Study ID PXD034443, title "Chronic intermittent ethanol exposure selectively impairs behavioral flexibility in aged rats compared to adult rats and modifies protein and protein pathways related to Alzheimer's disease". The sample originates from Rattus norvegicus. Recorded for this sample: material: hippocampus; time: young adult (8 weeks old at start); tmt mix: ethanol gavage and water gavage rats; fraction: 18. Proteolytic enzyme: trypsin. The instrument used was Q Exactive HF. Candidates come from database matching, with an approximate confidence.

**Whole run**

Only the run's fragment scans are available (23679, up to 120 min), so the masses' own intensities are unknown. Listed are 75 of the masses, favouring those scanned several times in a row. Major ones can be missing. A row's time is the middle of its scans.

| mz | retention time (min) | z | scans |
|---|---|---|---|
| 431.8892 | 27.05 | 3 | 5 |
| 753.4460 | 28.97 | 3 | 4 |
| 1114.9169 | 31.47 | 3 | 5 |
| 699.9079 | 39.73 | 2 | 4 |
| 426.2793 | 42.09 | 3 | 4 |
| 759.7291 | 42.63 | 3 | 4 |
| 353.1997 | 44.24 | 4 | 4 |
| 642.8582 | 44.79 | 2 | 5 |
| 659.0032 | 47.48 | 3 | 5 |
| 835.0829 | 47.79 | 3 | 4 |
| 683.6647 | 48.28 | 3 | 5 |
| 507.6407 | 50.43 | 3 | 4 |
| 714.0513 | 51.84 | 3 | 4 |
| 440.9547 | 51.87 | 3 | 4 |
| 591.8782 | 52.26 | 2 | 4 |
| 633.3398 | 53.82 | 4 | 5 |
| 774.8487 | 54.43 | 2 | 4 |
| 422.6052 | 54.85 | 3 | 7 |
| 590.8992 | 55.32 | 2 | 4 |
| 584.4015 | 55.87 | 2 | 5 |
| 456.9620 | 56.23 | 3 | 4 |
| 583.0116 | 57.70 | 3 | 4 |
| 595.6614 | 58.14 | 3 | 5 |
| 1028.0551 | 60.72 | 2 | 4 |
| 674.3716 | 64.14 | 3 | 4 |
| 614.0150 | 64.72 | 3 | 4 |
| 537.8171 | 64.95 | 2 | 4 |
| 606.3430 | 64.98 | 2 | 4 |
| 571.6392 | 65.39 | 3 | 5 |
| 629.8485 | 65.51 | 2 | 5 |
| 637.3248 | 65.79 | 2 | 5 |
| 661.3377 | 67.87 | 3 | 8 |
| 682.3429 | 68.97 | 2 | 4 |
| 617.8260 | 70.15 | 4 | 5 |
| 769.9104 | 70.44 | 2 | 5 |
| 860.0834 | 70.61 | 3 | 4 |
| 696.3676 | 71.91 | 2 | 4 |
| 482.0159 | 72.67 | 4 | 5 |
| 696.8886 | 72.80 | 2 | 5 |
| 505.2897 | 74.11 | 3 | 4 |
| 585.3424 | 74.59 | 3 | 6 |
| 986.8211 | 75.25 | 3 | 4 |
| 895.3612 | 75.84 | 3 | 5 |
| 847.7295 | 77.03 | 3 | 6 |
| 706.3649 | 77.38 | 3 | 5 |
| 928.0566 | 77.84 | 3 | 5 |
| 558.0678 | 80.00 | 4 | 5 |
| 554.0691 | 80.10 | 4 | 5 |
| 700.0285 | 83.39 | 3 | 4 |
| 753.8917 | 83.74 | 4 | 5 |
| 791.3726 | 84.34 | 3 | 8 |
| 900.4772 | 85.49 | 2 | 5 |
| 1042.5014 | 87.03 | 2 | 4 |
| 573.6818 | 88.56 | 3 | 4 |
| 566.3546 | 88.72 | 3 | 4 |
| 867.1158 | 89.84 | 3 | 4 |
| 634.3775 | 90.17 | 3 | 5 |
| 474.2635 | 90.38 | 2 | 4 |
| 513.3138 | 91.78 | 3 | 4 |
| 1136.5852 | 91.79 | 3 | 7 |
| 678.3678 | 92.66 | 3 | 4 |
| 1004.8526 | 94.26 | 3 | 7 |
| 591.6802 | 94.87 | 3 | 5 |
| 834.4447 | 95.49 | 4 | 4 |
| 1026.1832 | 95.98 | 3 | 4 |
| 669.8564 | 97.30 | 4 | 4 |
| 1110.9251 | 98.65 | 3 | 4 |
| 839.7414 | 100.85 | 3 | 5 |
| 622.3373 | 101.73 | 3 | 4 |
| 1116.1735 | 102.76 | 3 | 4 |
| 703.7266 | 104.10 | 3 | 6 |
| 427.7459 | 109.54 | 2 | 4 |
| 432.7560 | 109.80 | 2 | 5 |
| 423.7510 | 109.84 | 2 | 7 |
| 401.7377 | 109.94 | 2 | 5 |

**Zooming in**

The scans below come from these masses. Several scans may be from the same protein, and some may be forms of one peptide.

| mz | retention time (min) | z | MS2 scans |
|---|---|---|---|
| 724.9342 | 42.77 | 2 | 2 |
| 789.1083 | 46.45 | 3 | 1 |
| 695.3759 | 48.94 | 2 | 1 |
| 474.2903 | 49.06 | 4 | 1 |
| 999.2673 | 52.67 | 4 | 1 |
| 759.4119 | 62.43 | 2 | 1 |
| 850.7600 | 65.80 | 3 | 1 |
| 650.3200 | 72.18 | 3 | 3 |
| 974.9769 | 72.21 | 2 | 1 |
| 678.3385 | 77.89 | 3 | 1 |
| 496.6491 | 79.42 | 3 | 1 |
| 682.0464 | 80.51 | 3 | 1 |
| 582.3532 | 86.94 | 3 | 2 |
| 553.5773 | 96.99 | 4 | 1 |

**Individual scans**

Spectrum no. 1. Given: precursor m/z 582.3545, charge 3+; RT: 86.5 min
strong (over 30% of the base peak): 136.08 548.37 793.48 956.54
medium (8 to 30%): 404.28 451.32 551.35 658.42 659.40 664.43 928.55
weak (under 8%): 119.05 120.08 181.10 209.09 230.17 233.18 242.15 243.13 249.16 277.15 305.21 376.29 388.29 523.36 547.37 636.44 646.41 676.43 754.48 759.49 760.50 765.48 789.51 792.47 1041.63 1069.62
Call: [TMTpro]-VFLEYIQPK[TMTpro] (confidence 99%)
From: Ubiquitin conjugation factor E4 A (Ube4a, Q6P7A2)
Fragment ions: b4 = 793.48, y2 = 548.37, imm. Y = 136.08, b5 = 956.54, b3 = 664.43, b2 = 551.35, y1 = 451.32, b1 = 404.28, y3-NH3 = 659.40, y3-H2O = 658.42, a5 = 928.55, a4 = 765.48, intact tag = 305.21, internal YI-CO = 249.16, b6 = 1069.62, a1 = 376.29, a3 = 636.44, y3 = 676.43, internal IQ = 242.15, imm. F = 120.08, a2 = 523.36, internal YI = 277.15, internal LE = 243.13, a6 = 1041.63, y4 = 789.51

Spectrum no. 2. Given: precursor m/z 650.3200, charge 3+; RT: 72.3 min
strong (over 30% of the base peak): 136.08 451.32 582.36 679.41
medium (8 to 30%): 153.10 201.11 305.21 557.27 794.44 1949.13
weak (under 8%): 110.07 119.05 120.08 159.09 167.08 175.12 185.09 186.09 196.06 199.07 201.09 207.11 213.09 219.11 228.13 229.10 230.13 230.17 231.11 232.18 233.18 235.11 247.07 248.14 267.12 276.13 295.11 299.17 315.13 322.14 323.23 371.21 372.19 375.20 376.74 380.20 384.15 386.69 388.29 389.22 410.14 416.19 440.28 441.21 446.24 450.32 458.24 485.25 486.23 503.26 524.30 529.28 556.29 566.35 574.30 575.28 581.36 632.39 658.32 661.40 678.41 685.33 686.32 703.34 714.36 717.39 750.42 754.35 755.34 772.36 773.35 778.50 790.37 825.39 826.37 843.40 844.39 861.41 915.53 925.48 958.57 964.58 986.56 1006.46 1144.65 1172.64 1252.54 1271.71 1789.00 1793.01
Call: QFLNAESAYMDPMK[TMTpro] (confidence 99%)
From: Protein bassoon (Bsn, O88778)
Fragment ions: y3 = 679.41, imm. Y = 136.08, y1 = 451.32, y2 = 582.36, y4 = 794.44, b5-NH3 = 557.27, internal PM-CO = 201.11, intact tag = 305.21, imm. F = 120.08, b7-H2O = 772.36, b8-H2O = 843.40, internal YM-CO = 267.12, b8 = 861.41, internal DP-CO = 185.09, b3 = 389.22, a2 = 248.14, b2 = 276.13, internal YMD = 410.14, b4-NH3 = 486.23, internal LN = 228.13, internal NA = 186.09, internal MD = 247.07, b9-H2O = 1006.46, internal DP = 213.09, b5 = 574.30, b3-NH3 = 372.19, b6-NH3 = 686.32, internal PM = 229.10, y5 = 925.48, b8-NH3 = 844.39, b6-H2O = 685.33, internal AY-CO = 207.11, b4-H2O = 485.25, b7 = 790.37, b6 = 703.34, b5-H2O = 556.29, internal NAE = 315.13, internal AY = 235.11, internal YM = 295.11, internal FLNA = 446.24, b7-NH3 = 773.35, b4 = 503.26, b3-H2O = 371.21, internal FLN = 375.20, internal LNA = 299.17, internal SAY = 322.14, b11-H2O = 1252.54, y3-H2O = 661.40, internal AE = 201.09

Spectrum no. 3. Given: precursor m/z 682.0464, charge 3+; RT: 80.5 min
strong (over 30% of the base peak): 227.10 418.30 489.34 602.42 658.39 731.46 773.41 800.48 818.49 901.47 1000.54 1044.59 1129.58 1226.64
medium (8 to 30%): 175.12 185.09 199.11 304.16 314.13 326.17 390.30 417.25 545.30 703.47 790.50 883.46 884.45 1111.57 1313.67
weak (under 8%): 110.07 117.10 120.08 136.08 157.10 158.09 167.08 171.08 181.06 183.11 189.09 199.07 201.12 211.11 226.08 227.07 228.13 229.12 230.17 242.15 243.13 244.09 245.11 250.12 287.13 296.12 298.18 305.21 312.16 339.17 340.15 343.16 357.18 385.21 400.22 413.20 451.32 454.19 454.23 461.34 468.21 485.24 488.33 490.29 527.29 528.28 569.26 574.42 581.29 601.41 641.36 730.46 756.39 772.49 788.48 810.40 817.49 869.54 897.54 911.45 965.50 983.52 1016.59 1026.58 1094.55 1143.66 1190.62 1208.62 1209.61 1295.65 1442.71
Call: [TMTpro]-LALESPEVQDLQLER (confidence 99%)
From: Vacuolar protein sorting 37C (Yeast) (Predicted) (Vps37c, M0R461)
Fragment ions: y7 = 901.47, b4 = 731.46, b5 = 818.49, b2 = 489.34, b3 = 602.42, y8 = 1000.54, y6 = 773.41, y10 = 1226.64, y5 = 658.39, internal PE = 227.10, b5-H2O = 800.48, y9 = 1129.58, b1 = 418.30, b7 = 1044.59, internal PE-CO = 199.11, y1 = 175.12, y7-NH3 = 884.45, y4 = 545.30, y9-H2O = 1111.57, y3 = 417.25, y7-H2O = 883.46, a5 = 790.50, internal ESP = 314.13, internal PEV = 326.17, y2 = 304.16, y11 = 1313.67, a4 = 703.47, a1 = 390.30, internal SP = 185.09, a3 = 574.42, b7-H2O = 1026.58, internal EVQ = 357.18, internal SP-CO = 157.10, intact tag = 305.21, internal PEVQD = 569.26, y4-NH3 = 528.28, a7 = 1016.59, internal VQD = 343.16, internal QD = 244.09, b6-H2O = 897.54, internal ESP-H2O = 296.12, y10-H2O = 1208.62, y10-NH3 = 1209.61, internal EV-CO = 201.12, b8 = 1143.66, internal PEVQ = 454.23, y6-NH3 = 756.39, internal VQ = 228.13, y3-NH3 = 400.22, internal LE = 243.13, internal LQ = 242.15, a2 = 461.34, y8-NH3 = 983.52, y2-NH3 = 287.13, y1-NH3 = 158.09, internal EVQ-H2O = 339.17, y4-H2O = 527.29, internal EV-H2O = 211.11, internal SP-H2O = 167.08, internal QDLQ = 485.24, internal EV = 229.12, y12 = 1442.71, internal SPEV = 413.20, y11-H2O = 1295.65, y5-NH3 = 641.36

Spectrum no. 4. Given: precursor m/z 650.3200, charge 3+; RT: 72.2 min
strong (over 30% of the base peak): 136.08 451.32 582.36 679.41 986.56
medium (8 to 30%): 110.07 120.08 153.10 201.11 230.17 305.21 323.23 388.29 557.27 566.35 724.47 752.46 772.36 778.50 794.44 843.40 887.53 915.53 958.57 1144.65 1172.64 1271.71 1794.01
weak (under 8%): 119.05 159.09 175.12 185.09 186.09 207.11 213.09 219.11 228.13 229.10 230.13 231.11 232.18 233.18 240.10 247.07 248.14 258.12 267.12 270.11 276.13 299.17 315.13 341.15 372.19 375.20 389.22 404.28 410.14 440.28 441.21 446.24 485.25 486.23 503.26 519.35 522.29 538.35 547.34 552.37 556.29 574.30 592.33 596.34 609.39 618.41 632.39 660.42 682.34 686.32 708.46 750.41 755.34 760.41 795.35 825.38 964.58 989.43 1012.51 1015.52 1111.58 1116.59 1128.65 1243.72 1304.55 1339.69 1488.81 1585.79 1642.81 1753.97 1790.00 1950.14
Same precursor as scan 2 and at about the same time. The peaks in common include that scan's b2, b3, b4, b5, y1, y2, y3 and y4.
Call: QFLNAESAYMDPMK[TMTpro] (confidence 99%)
From: Protein bassoon (Bsn, O88778)
Fragment ions: y3 = 679.41, y1 = 451.32, imm. Y = 136.08, y2 = 582.36, b5-NH3 = 557.27, intact tag = 305.21, y4 = 794.44, internal PM-CO = 201.11, b7-H2O = 772.36, imm. F = 120.08, b8-H2O = 843.40, internal DP-CO = 185.09, b2 = 276.13, b3 = 389.22, a2 = 248.14, internal LN = 228.13, b4-NH3 = 486.23, b3-NH3 = 372.19, internal YMD = 410.14, b2-H2O = 258.12, internal NA = 186.09, internal NAE = 315.13, internal DP = 213.09, b5 = 574.30, internal FLN = 375.20, b4-H2O = 485.25, b6-NH3 = 686.32, internal MD = 247.07, b4 = 503.26, internal FLNA = 446.24, b5-H2O = 556.29, internal LNA = 299.17, internal PM = 229.10

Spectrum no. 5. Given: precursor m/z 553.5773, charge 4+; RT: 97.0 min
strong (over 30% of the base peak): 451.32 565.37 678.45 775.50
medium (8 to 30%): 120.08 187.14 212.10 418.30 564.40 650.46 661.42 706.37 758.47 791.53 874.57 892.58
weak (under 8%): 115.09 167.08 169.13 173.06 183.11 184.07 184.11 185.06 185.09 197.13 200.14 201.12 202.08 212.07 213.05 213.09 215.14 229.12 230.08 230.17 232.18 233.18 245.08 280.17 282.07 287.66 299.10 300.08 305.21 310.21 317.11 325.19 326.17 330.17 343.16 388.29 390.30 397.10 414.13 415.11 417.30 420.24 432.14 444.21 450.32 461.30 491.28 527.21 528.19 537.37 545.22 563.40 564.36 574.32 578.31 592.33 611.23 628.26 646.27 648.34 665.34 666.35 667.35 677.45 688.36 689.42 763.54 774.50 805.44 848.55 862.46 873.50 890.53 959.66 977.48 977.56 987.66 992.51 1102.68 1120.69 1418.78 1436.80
Call: [TMTpro]-IFLITLDNSDPNLK[TMTpro] (confidence 99%)
From: Ubiquitin conjugation factor E4 A (Ube4a, Q6P7A2)
Fragment ions: b3 = 678.45, b2 = 565.37, y1 = 451.32, y4 = 775.50, b1 = 418.30, b4 = 791.53, y4-NH3 = 758.47, y2 = 564.40, b5-H2O = 874.57, internal PN = 212.10, b5 = 892.58, internal IT-CO = 187.14, imm. F = 120.08, y3-NH3 = 661.42, a3 = 650.46, internal IT = 215.14, intact tag = 305.21, internal DN = 230.08, a1 = 390.30, internal TLD = 330.17, internal NS = 202.08, internal DNS = 317.11, internal IT-H2O = 197.13, internal DNSD = 432.14, a2 = 537.37, y5 = 890.53, internal DNS-H2O = 299.10, internal PN-CO = 184.11, internal PNL = 325.19, b6-H2O = 987.66, internal LD = 229.12, b7 = 1120.69, a4 = 763.54, b7-H2O = 1102.68, y6 = 977.56, y5-NH3 = 873.50, internal NS-H2O = 184.07, internal LDN = 343.16, b10 = 1436.80, internal DP = 213.09, internal DP-CO = 185.09, internal LD-CO = 201.12, b10-H2O = 1418.78, internal TLDN = 444.21

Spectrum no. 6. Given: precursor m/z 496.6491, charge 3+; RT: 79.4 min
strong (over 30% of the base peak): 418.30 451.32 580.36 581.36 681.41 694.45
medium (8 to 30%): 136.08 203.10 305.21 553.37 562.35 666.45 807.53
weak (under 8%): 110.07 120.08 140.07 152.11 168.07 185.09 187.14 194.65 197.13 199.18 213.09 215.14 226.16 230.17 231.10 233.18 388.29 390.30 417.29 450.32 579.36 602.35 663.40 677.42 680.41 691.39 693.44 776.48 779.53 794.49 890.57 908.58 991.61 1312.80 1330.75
Call: [TMTpro]-LYLLTEK[TMTpro] (confidence 99%)
From: Thiopurine S-methyltransferase (Tpmt, Q9Z0T0)
Fragment ions: b2 = 581.36, b3 = 694.45, y1 = 451.32, b1 = 418.30, y3 = 681.41, y2 = 580.36, y2-H2O = 562.35, b4 = 807.53, imm. Y = 136.08, a3 = 666.45, a2 = 553.37, intact tag = 305.21, internal TE-CO = 203.10, a1 = 390.30, y4-H2O = 776.48, y4 = 794.49, internal TE = 231.10, y3-H2O = 663.40, b5-H2O = 890.57, internal LT-H2O = 197.13, internal LT = 215.14, internal LT-CO = 187.14, a4 = 779.53, internal TE-H2O = 213.09, y1++ = 226.16, b5 = 908.58

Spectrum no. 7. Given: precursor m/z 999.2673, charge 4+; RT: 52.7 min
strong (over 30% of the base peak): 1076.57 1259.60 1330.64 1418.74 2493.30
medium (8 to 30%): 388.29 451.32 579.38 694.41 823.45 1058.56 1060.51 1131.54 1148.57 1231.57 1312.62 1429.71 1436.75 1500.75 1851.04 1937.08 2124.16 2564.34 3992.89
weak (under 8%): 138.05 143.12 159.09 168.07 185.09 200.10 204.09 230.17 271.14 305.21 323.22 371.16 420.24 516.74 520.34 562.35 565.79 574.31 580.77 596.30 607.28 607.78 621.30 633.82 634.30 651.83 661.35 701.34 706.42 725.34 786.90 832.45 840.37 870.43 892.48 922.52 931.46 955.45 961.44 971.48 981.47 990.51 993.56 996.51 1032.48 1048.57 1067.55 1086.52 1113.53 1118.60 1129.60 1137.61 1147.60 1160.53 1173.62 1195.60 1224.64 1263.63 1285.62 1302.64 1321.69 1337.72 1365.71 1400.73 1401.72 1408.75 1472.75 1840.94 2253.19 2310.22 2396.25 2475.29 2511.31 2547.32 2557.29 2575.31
Call: VGSSM[Oxidation]RPSLEAQAVAPSGEWSK[TMTpro]PPSGSAVEDQK[TMTpro] (confidence 98%)
From: Protein bassoon (Bsn, O88778)
Fragment ions: y11 = 1418.74, b13 = 1330.64, b12 = 1259.60, b15 = 1500.75, b11 = 1131.54, b10 = 1060.51, y4 = 823.45, b14 = 1429.71, y2 = 579.38, y14 = 2124.16, y1 = 451.32, y12 = 1851.04, b13-H2O = 1312.62, y3 = 694.41, b15-CH4SO = 1436.75, y10 = 1321.69, internal PSGE = 371.16, y5 = 922.52, intact tag = 305.21, b14-CH4SO = 1365.71, internal AQ = 200.10, y19-H2O = 2547.32, y11-NH3 = 1401.72, y16 = 2310.22, internal SK[TMTpro] = 520.34, b12-CH4SO = 1195.60, y9 = 1224.64, b12-H2O++ = 621.30, a15 = 1472.75, y2-NH3 = 562.35, y8 = 1137.61, b9 = 931.46, b11-H2O = 1113.53, y6 = 993.56, imm. W = 159.09, a13 = 1302.64, y15 = 2253.19, internal WSK[TMTpro] = 706.42, internal AQA = 271.14, y15-NH3++ = 1118.60, internal PS = 185.09, y11-H2O = 1400.73, b6 = 634.30, b10-CH4SO = 996.51, b11-CH4SO = 1067.55, y10++ = 661.35

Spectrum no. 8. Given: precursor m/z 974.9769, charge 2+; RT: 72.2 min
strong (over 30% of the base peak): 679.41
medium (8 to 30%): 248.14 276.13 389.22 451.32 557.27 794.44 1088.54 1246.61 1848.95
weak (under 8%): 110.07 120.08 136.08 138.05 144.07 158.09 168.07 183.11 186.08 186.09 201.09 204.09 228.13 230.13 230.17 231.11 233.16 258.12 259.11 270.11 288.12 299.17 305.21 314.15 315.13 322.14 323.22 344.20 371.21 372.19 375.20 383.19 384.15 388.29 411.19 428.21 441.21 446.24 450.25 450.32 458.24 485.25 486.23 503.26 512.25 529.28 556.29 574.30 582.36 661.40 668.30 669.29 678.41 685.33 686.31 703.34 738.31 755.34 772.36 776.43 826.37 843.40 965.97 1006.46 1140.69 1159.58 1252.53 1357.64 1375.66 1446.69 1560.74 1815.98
The same neutral mass as scan 2, at another charge and at about the same time. Recurring here: scan 2's b3, b4, b5, b6, y1, y2, y3 and y4.
Call: QFLNAESAYMDPMK[TMTpro] (confidence 99%)
From: Protein bassoon (Bsn, O88778)
Fragment ions: y3 = 679.41, y1 = 451.32, y4 = 794.44, b5-NH3 = 557.27, y6 = 1088.54, a2 = 248.14, b2 = 276.13, y8 = 1246.61, b3 = 389.22, b4-NH3 = 486.23, y7 = 1159.58, b3-NH3 = 372.19, internal LN = 228.13, y2 = 582.36, b2-H2O = 258.12, imm. F = 120.08, y9 = 1375.66, b4-H2O = 485.25, b11-H2O = 1252.53, intact tag = 305.21, b3-H2O = 371.21, internal NA = 186.09, b5-H2O = 556.29, imm. Y = 136.08, b6-NH3 = 686.31, internal FLN = 375.20, y10 = 1446.69, internal NAE = 315.13, internal LNA = 299.17, b6-H2O = 685.33, precursor-H2O++ = 965.97, internal FLNA = 446.24, b2-NH3 = 259.11, y11 = 1560.74, b4 = 503.26, b8-H2O = 843.40, b7-H2O = 772.36, y9-H2O = 1357.64, b5 = 574.30, y3-H2O = 661.40, b9-H2O = 1006.46, y4-H2O = 776.43, internal AES-H2O = 270.11, internal NA-CO = 158.09, internal AES = 288.12, internal LNAE = 428.21, internal AE = 201.09, internal SAY = 322.14, b6 = 703.34

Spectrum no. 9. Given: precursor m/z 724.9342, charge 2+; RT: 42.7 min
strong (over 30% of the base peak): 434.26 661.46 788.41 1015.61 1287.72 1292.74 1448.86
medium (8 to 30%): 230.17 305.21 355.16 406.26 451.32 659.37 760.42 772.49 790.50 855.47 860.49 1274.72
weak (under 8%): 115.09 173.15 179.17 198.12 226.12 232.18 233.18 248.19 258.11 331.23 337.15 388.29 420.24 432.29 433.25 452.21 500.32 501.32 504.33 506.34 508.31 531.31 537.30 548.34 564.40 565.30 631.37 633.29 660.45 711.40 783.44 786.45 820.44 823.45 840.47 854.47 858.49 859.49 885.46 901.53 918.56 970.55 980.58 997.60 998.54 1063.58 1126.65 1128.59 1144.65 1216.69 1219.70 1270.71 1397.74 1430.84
Call: [TMTpro]-EPQEPLK[TMTpro] (confidence 99%)
From: Protein bassoon (Bsn, O88778)
Fragment ions: precursor = 1448.86, y6 = 1015.61, y3 = 661.46, b1 = 434.26, b4 = 788.41, y1 = 451.32, y4 = 790.50, a1 = 406.26, b3 = 659.37, intact tag = 305.21, y4-H2O = 772.49, internal PQE = 355.16, a4 = 760.42, b6 = 998.54, internal PQ = 226.12, y2 = 564.40, a3 = 631.37, y5 = 918.56, y6-H2O = 997.60, internal PQEPL = 565.30, a6 = 970.55, b5 = 885.46, b2 = 531.31, y6++ = 508.31, internal PQEP = 452.21, y5-NH3 = 901.53, internal QE = 258.11, internal PQE-H2O = 337.15, internal PQ-CO = 198.12

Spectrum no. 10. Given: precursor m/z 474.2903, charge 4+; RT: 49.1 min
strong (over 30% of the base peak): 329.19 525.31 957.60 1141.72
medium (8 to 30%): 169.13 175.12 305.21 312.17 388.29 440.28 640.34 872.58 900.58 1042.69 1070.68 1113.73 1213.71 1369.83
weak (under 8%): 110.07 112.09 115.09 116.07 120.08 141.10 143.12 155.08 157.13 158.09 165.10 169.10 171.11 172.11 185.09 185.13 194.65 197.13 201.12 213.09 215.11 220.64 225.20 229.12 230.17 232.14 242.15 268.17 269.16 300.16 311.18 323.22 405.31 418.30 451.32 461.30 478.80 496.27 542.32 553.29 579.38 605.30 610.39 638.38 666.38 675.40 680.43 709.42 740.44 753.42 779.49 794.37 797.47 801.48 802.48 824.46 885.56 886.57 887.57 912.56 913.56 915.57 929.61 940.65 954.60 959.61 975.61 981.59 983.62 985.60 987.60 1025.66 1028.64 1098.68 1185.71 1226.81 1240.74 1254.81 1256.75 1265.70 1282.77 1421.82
Call: [TMTpro]-K[TMTpro]YGLALDPVPGR (confidence 99%)
From: Protein bassoon (Bsn, O88778)
Fragment ions: y5 = 525.31, b3 = 957.60, y3 = 329.19, b5 = 1141.72, b4 = 1070.68, y3-NH3 = 312.17, a4 = 1042.69, intact tag = 305.21, internal PV-CO = 169.13, y1 = 175.12, a2 = 872.58, b2 = 900.58, y6 = 640.34, a5 = 1113.73, b7 = 1369.83, internal LA-CO = 157.13, internal GL-CO = 143.12, internal PV = 197.13, internal LA = 185.13, y7 = 753.42, a3 = 929.61, internal GL = 171.11, y8 = 824.46, internal LD = 229.12, y1-NH3 = 158.09, b6 = 1254.81, internal GLA = 242.15, internal ALD = 300.16, internal PG = 155.08, y2-NH3 = 215.11, y3++ = 165.10, internal LD-CO = 201.12, internal DP-CO = 185.09, internal DP = 213.09, y2 = 232.14, y3-H2O = 311.18, imm. R-NH3 = 112.09, a6 = 1226.81

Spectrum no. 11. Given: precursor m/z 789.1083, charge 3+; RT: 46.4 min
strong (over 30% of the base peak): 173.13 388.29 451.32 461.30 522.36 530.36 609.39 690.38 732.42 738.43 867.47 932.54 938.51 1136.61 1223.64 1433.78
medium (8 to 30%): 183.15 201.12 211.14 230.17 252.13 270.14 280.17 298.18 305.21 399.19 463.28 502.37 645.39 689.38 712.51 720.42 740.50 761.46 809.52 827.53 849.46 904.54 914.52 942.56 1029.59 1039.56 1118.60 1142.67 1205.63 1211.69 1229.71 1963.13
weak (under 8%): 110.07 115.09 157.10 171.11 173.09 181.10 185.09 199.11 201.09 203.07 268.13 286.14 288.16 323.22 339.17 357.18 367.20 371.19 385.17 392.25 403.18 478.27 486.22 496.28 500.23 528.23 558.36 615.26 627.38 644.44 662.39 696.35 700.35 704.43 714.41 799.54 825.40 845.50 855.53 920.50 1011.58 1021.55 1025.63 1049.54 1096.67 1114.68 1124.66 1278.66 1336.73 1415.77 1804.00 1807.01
Call: SLSDPK[TMTpro]PLSPTAEESAK[TMTpro] (confidence 99%)
From: Protein bassoon (Bsn, O88778)
Fragment ions: y8 = 1136.61, y3 = 609.39, b6 = 932.54, internal PK[TMTpro] = 530.36, y1 = 451.32, y4 = 738.43, a2 = 173.13, y5 = 867.47, y2 = 522.36, internal SDPK[TMTpro] = 732.42, y6 = 938.51, y9 = 1223.64, y11 = 1433.78, internal PK[TMTpro]PL = 740.50, internal PK[TMTpro]PLS = 827.53, b2 = 201.12, internal DPK[TMTpro] = 645.39, b9 = 1229.71, intact tag = 305.21, internal PLS = 298.18, internal PK[TMTpro]-CO = 502.37, y13 = 1963.13, y7 = 1039.56, internal PL-CO = 183.15, b8 = 1142.67, y8-H2O = 1118.60, b9-H2O = 1211.69, b7 = 1029.59, internal PL = 211.14, a6 = 904.54, internal PTAE = 399.19, y4-H2O = 720.42, y5-H2O = 849.46, y9-H2O = 1205.63, b6-H2O = 914.52, b3-H2O = 270.14, internal PLS-H2O = 280.17, internal PT = 199.11, internal PTAEE = 528.23, internal PT-H2O = 181.10, y7-H2O = 1021.55, internal PT-CO = 171.11, b4 = 403.18, y11-H2O = 1415.77, b7-H2O = 1011.58, b4-H2O = 385.17, internal PTAEES = 615.26, b3 = 288.16, internal SP = 185.09, b5 = 500.23, b11++ = 714.41, y10 = 1336.73, internal SPTA = 357.18, a8 = 1114.68, internal SPT-H2O = 268.13, internal PLSPT = 496.28, internal TA = 173.09, internal SP-CO = 157.10, internal AE = 201.09, y6-H2O = 920.50, internal SPT = 286.14, internal SD = 203.07, b8-H2O = 1124.66

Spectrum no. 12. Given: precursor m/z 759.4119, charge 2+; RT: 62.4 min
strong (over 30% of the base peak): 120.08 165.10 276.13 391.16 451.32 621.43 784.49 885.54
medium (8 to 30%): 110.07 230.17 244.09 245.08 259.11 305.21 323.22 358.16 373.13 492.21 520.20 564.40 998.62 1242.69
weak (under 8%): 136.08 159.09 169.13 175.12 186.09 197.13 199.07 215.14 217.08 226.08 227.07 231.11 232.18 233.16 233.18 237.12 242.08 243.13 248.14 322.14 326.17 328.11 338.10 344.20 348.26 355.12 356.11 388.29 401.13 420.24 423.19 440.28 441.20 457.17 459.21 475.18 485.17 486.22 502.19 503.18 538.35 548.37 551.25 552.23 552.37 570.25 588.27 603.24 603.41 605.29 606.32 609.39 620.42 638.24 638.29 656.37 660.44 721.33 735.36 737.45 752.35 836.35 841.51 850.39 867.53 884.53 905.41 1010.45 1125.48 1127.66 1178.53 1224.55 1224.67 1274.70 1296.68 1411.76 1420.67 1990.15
Call: FQDEITYGLK[TMTpro] (confidence 99%)
From: Protein bassoon (Bsn, O88778)
Fragment ions: y3 = 621.43, imm. F = 120.08, y5 = 885.54, y1 = 451.32, y4 = 784.49, b2 = 276.13, b3 = 391.16, y2 = 564.40, internal QDE = 373.13, b4 = 520.20, internal DE = 245.08, y6 = 998.62, internal QD = 244.09, b2-NH3 = 259.11, intact tag = 305.21, y8 = 1242.69, internal DEI = 358.16, a4 = 492.21, b4-NH3 = 503.18, imm. Y = 136.08, internal QDE-H2O = 355.12, internal DE-H2O = 227.07, internal IT-H2O = 197.13, y7 = 1127.66, internal IT = 215.14, y5-H2O = 867.53, internal DEIT = 459.21, internal DE-CO = 217.08, internal QDEI = 486.22, internal EI = 243.13, b4-H2O = 502.19, a2 = 248.14, internal TYG = 322.14, y3-H2O = 603.41, y8-H2O = 1224.67

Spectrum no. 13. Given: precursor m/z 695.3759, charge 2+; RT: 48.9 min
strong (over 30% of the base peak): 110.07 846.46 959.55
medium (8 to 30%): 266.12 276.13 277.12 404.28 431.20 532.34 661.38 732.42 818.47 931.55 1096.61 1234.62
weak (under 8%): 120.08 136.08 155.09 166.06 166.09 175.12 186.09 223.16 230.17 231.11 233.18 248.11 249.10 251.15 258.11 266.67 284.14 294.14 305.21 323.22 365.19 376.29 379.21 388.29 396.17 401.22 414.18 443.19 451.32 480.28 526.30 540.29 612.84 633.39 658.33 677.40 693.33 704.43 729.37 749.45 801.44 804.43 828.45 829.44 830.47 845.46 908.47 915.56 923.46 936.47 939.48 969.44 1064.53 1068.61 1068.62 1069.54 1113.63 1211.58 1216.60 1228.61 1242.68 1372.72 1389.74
Call: [TMTpro]-VQEANIHQF (confidence 99%)
From: Ubiquitin conjugation factor E4 A (Ube4a, Q6P7A2)
Fragment ions: b5 = 846.46, imm. H = 110.07, b6 = 959.55, b4 = 732.42, b3 = 661.38, internal HQ = 266.12, y3 = 431.20, b1 = 404.28, a6 = 931.55, b7 = 1096.61, y2-H2O = 276.13, b2 = 532.34, a5 = 818.47, y2-NH3 = 277.12, b8++ = 612.84, precursor = 1389.74, intact tag = 305.21, y2 = 294.14, a1 = 376.29, a7 = 1068.61, internal IH = 251.15, internal AN = 186.09, a3 = 633.39, y1 = 166.09, a4 = 704.43, imm. F = 120.08, internal QE = 258.11, y6 = 729.37, b5-NH3 = 829.44, internal IH-CO = 223.16, b7-NH3++ = 540.29, internal QEAN = 443.19, y5 = 658.33, y8-NH3 = 969.44, b5-H2O = 828.45, internal IHQ = 379.21, internal NIH = 365.19, y3-NH3 = 414.18

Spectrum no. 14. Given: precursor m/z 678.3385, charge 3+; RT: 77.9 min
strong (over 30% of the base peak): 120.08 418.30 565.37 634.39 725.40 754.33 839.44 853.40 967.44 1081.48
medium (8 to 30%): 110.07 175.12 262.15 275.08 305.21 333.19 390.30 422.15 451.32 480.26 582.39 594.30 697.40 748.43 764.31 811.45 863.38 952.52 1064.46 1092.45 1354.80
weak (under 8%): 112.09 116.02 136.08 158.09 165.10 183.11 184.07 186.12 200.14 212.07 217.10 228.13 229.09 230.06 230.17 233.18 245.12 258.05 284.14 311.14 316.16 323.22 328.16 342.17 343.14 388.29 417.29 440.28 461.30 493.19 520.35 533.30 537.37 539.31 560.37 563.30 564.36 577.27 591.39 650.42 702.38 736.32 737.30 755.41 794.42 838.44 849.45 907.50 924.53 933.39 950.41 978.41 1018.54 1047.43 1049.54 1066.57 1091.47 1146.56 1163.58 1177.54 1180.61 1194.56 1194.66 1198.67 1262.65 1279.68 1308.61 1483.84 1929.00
Call: [TMTpro]-LFC[Carbamidomethyl]NINNVC[Carbamidomethyl]NFASR (confidence 99%)
From: Collagen type IV alpha 1 chain (Col4a1, F1MA59)
Fragment ions: b4 = 839.44, y6 = 754.33, b2 = 565.37, b1 = 418.30, y9 = 1081.48, imm. F = 120.08, b3 = 725.40, y8 = 967.44, y7 = 853.40, y9-NH3 = 1064.46, y5 = 594.30, b5 = 952.52, internal C[Carbamidomethyl]N = 275.08, a4 = 811.45, y1 = 175.12, a1 = 390.30, y4 = 480.26, intact tag = 305.21, y3 = 333.19, a3 = 697.40, internal FC[Carbamidomethyl]N = 422.15, y2 = 262.15, b7 = 1180.61, y6-NH3 = 737.30, y8-NH3 = 950.41, internal NN = 229.09, b7-NH3 = 1163.58, a2 = 537.37, a5 = 924.53, b6 = 1066.57, y5-NH3 = 577.27, internal NI-CO = 200.14, internal NNV = 328.16, y10 = 1194.56, b6-NH3 = 1049.54, internal NI = 228.13, y1-NH3 = 158.09, b8-NH3 = 1262.65, y2-NH3 = 245.12, b8 = 1279.68, y6-H2O = 736.32, y10-NH3 = 1177.54, imm. R-NH3 = 112.09, internal C[Carbamidomethyl]NFA = 493.19, y11 = 1308.61, y3-NH3 = 316.16, internal NIN = 342.17

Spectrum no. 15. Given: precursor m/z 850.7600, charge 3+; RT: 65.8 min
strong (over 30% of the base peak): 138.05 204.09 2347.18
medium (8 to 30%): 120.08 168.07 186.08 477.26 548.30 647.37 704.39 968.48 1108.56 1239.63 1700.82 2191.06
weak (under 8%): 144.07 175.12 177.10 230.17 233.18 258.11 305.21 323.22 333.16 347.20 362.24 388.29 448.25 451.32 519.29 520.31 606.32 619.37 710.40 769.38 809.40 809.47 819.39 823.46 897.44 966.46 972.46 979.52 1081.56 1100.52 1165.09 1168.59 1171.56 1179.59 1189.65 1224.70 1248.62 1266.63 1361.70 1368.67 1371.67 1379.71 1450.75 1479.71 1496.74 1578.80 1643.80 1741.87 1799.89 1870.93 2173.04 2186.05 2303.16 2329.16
Call: [TMTpro]-GDAVGFQEASLAQYSATTAR with O-linked sugar of composition HexNAc1 (+203.079 Da); the site is not settled (confidence 90%)
From: Protein bassoon (Bsn, O88778)
Fragment ions: Y0 = 2347.18, oxonium HexNAc = 204.09, oxonium HexNAc fragment = 138.05, b4 = 647.37, b5 = 704.39, oxonium HexNAc-H2O = 186.08, y16 = 1700.82, b2 = 477.26, y9 = 968.48, b3 = 548.30, b8 = 1108.56, oxonium HexNAc-2H2O = 168.07, imm. F = 120.08, y12 = 1239.63, oxonium HexNAc fragment = 144.07, y18 = 1870.93, y11 = 1168.59, b7 = 979.52, y8 = 897.44, y7 = 769.38, y13 = 1368.67, b9 = 1179.59, y14 = 1496.74, y10 = 1081.56, y6 = 606.32, b10 = 1266.63, b10-H2O = 1248.62, y1 = 175.12, a4 = 619.37, y17 = 1799.89, y15 = 1643.80, b12 = 1450.75, internal QE = 258.11, intact tag = 305.21, b11-H2O = 1361.70, b11 = 1379.71, y4 = 448.25, b1 = 362.24, y3 = 347.20, y5 = 519.29, b13 = 1578.80, y14-NH3 = 1479.71, internal GFQ = 333.16, a3 = 520.31, b14 = 1741.87

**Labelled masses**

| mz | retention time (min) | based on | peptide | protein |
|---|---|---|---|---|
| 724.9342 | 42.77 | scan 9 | [TMTpro]-EPQEPLK[TMTpro] | Bsn |
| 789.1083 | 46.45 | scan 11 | SLSDPK[TMTpro]PLSPTAEESAK[TMTpro] | Bsn |
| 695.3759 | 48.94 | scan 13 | [TMTpro]-VQEANIHQF | Ube4a |
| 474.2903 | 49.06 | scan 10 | [TMTpro]-K[TMTpro]YGLALDPVPGR | Bsn |
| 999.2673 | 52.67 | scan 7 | VGSSM[Oxidation]RPSLEAQAVAPSGEWSK[TMTpro]PPSGSAVEDQK[TMTpro] | Bsn |
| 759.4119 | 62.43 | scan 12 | FQDEITYGLK[TMTpro] | Bsn |
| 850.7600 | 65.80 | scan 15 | [TMTpro]-GDAVGFQEASLAQYSATTAR and O-linked sugar of composition HexNAc1 (+203.079 Da), position not fixed by the fragments | Bsn |
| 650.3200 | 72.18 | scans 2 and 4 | QFLNAESAYMDPMK[TMTpro] | Bsn |
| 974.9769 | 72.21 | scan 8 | QFLNAESAYMDPMK[TMTpro] | Bsn |
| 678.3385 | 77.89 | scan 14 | [TMTpro]-LFC[Carbamidomethyl]NINNVC[Carbamidomethyl]NFASR | Col4a1 |
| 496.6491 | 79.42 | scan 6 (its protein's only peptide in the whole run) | [TMTpro]-LYLLTEK[TMTpro] | Tpmt (rests on one peptide) |
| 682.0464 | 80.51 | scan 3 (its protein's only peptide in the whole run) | [TMTpro]-LALESPEVQDLQLER | Vps37c (rests on one peptide) |
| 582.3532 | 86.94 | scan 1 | [TMTpro]-VFLEYIQPK[TMTpro] | Ube4a |
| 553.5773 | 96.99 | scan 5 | [TMTpro]-IFLITLDNSDPNLK[TMTpro] | Ube4a |

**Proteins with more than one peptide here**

- Scans 1, 5 and 13: 3 peptides of Ubiquitin conjugation factor E4 A (Ube4a, Q6P7A2). These scans cover residues 91-104, 309-317 and 365-373 of its 1066 residues.
- Scans 2, 4, 7, 8, 9, 10, 11, 12 and 15: 7 peptides of Protein bassoon (Bsn, O88778). These scans cover residues 724-756, 1285-1298, 1345-1351, 1686-1697, 2070-2089, 2843-2859 and 3399-3408 of its 3938 residues.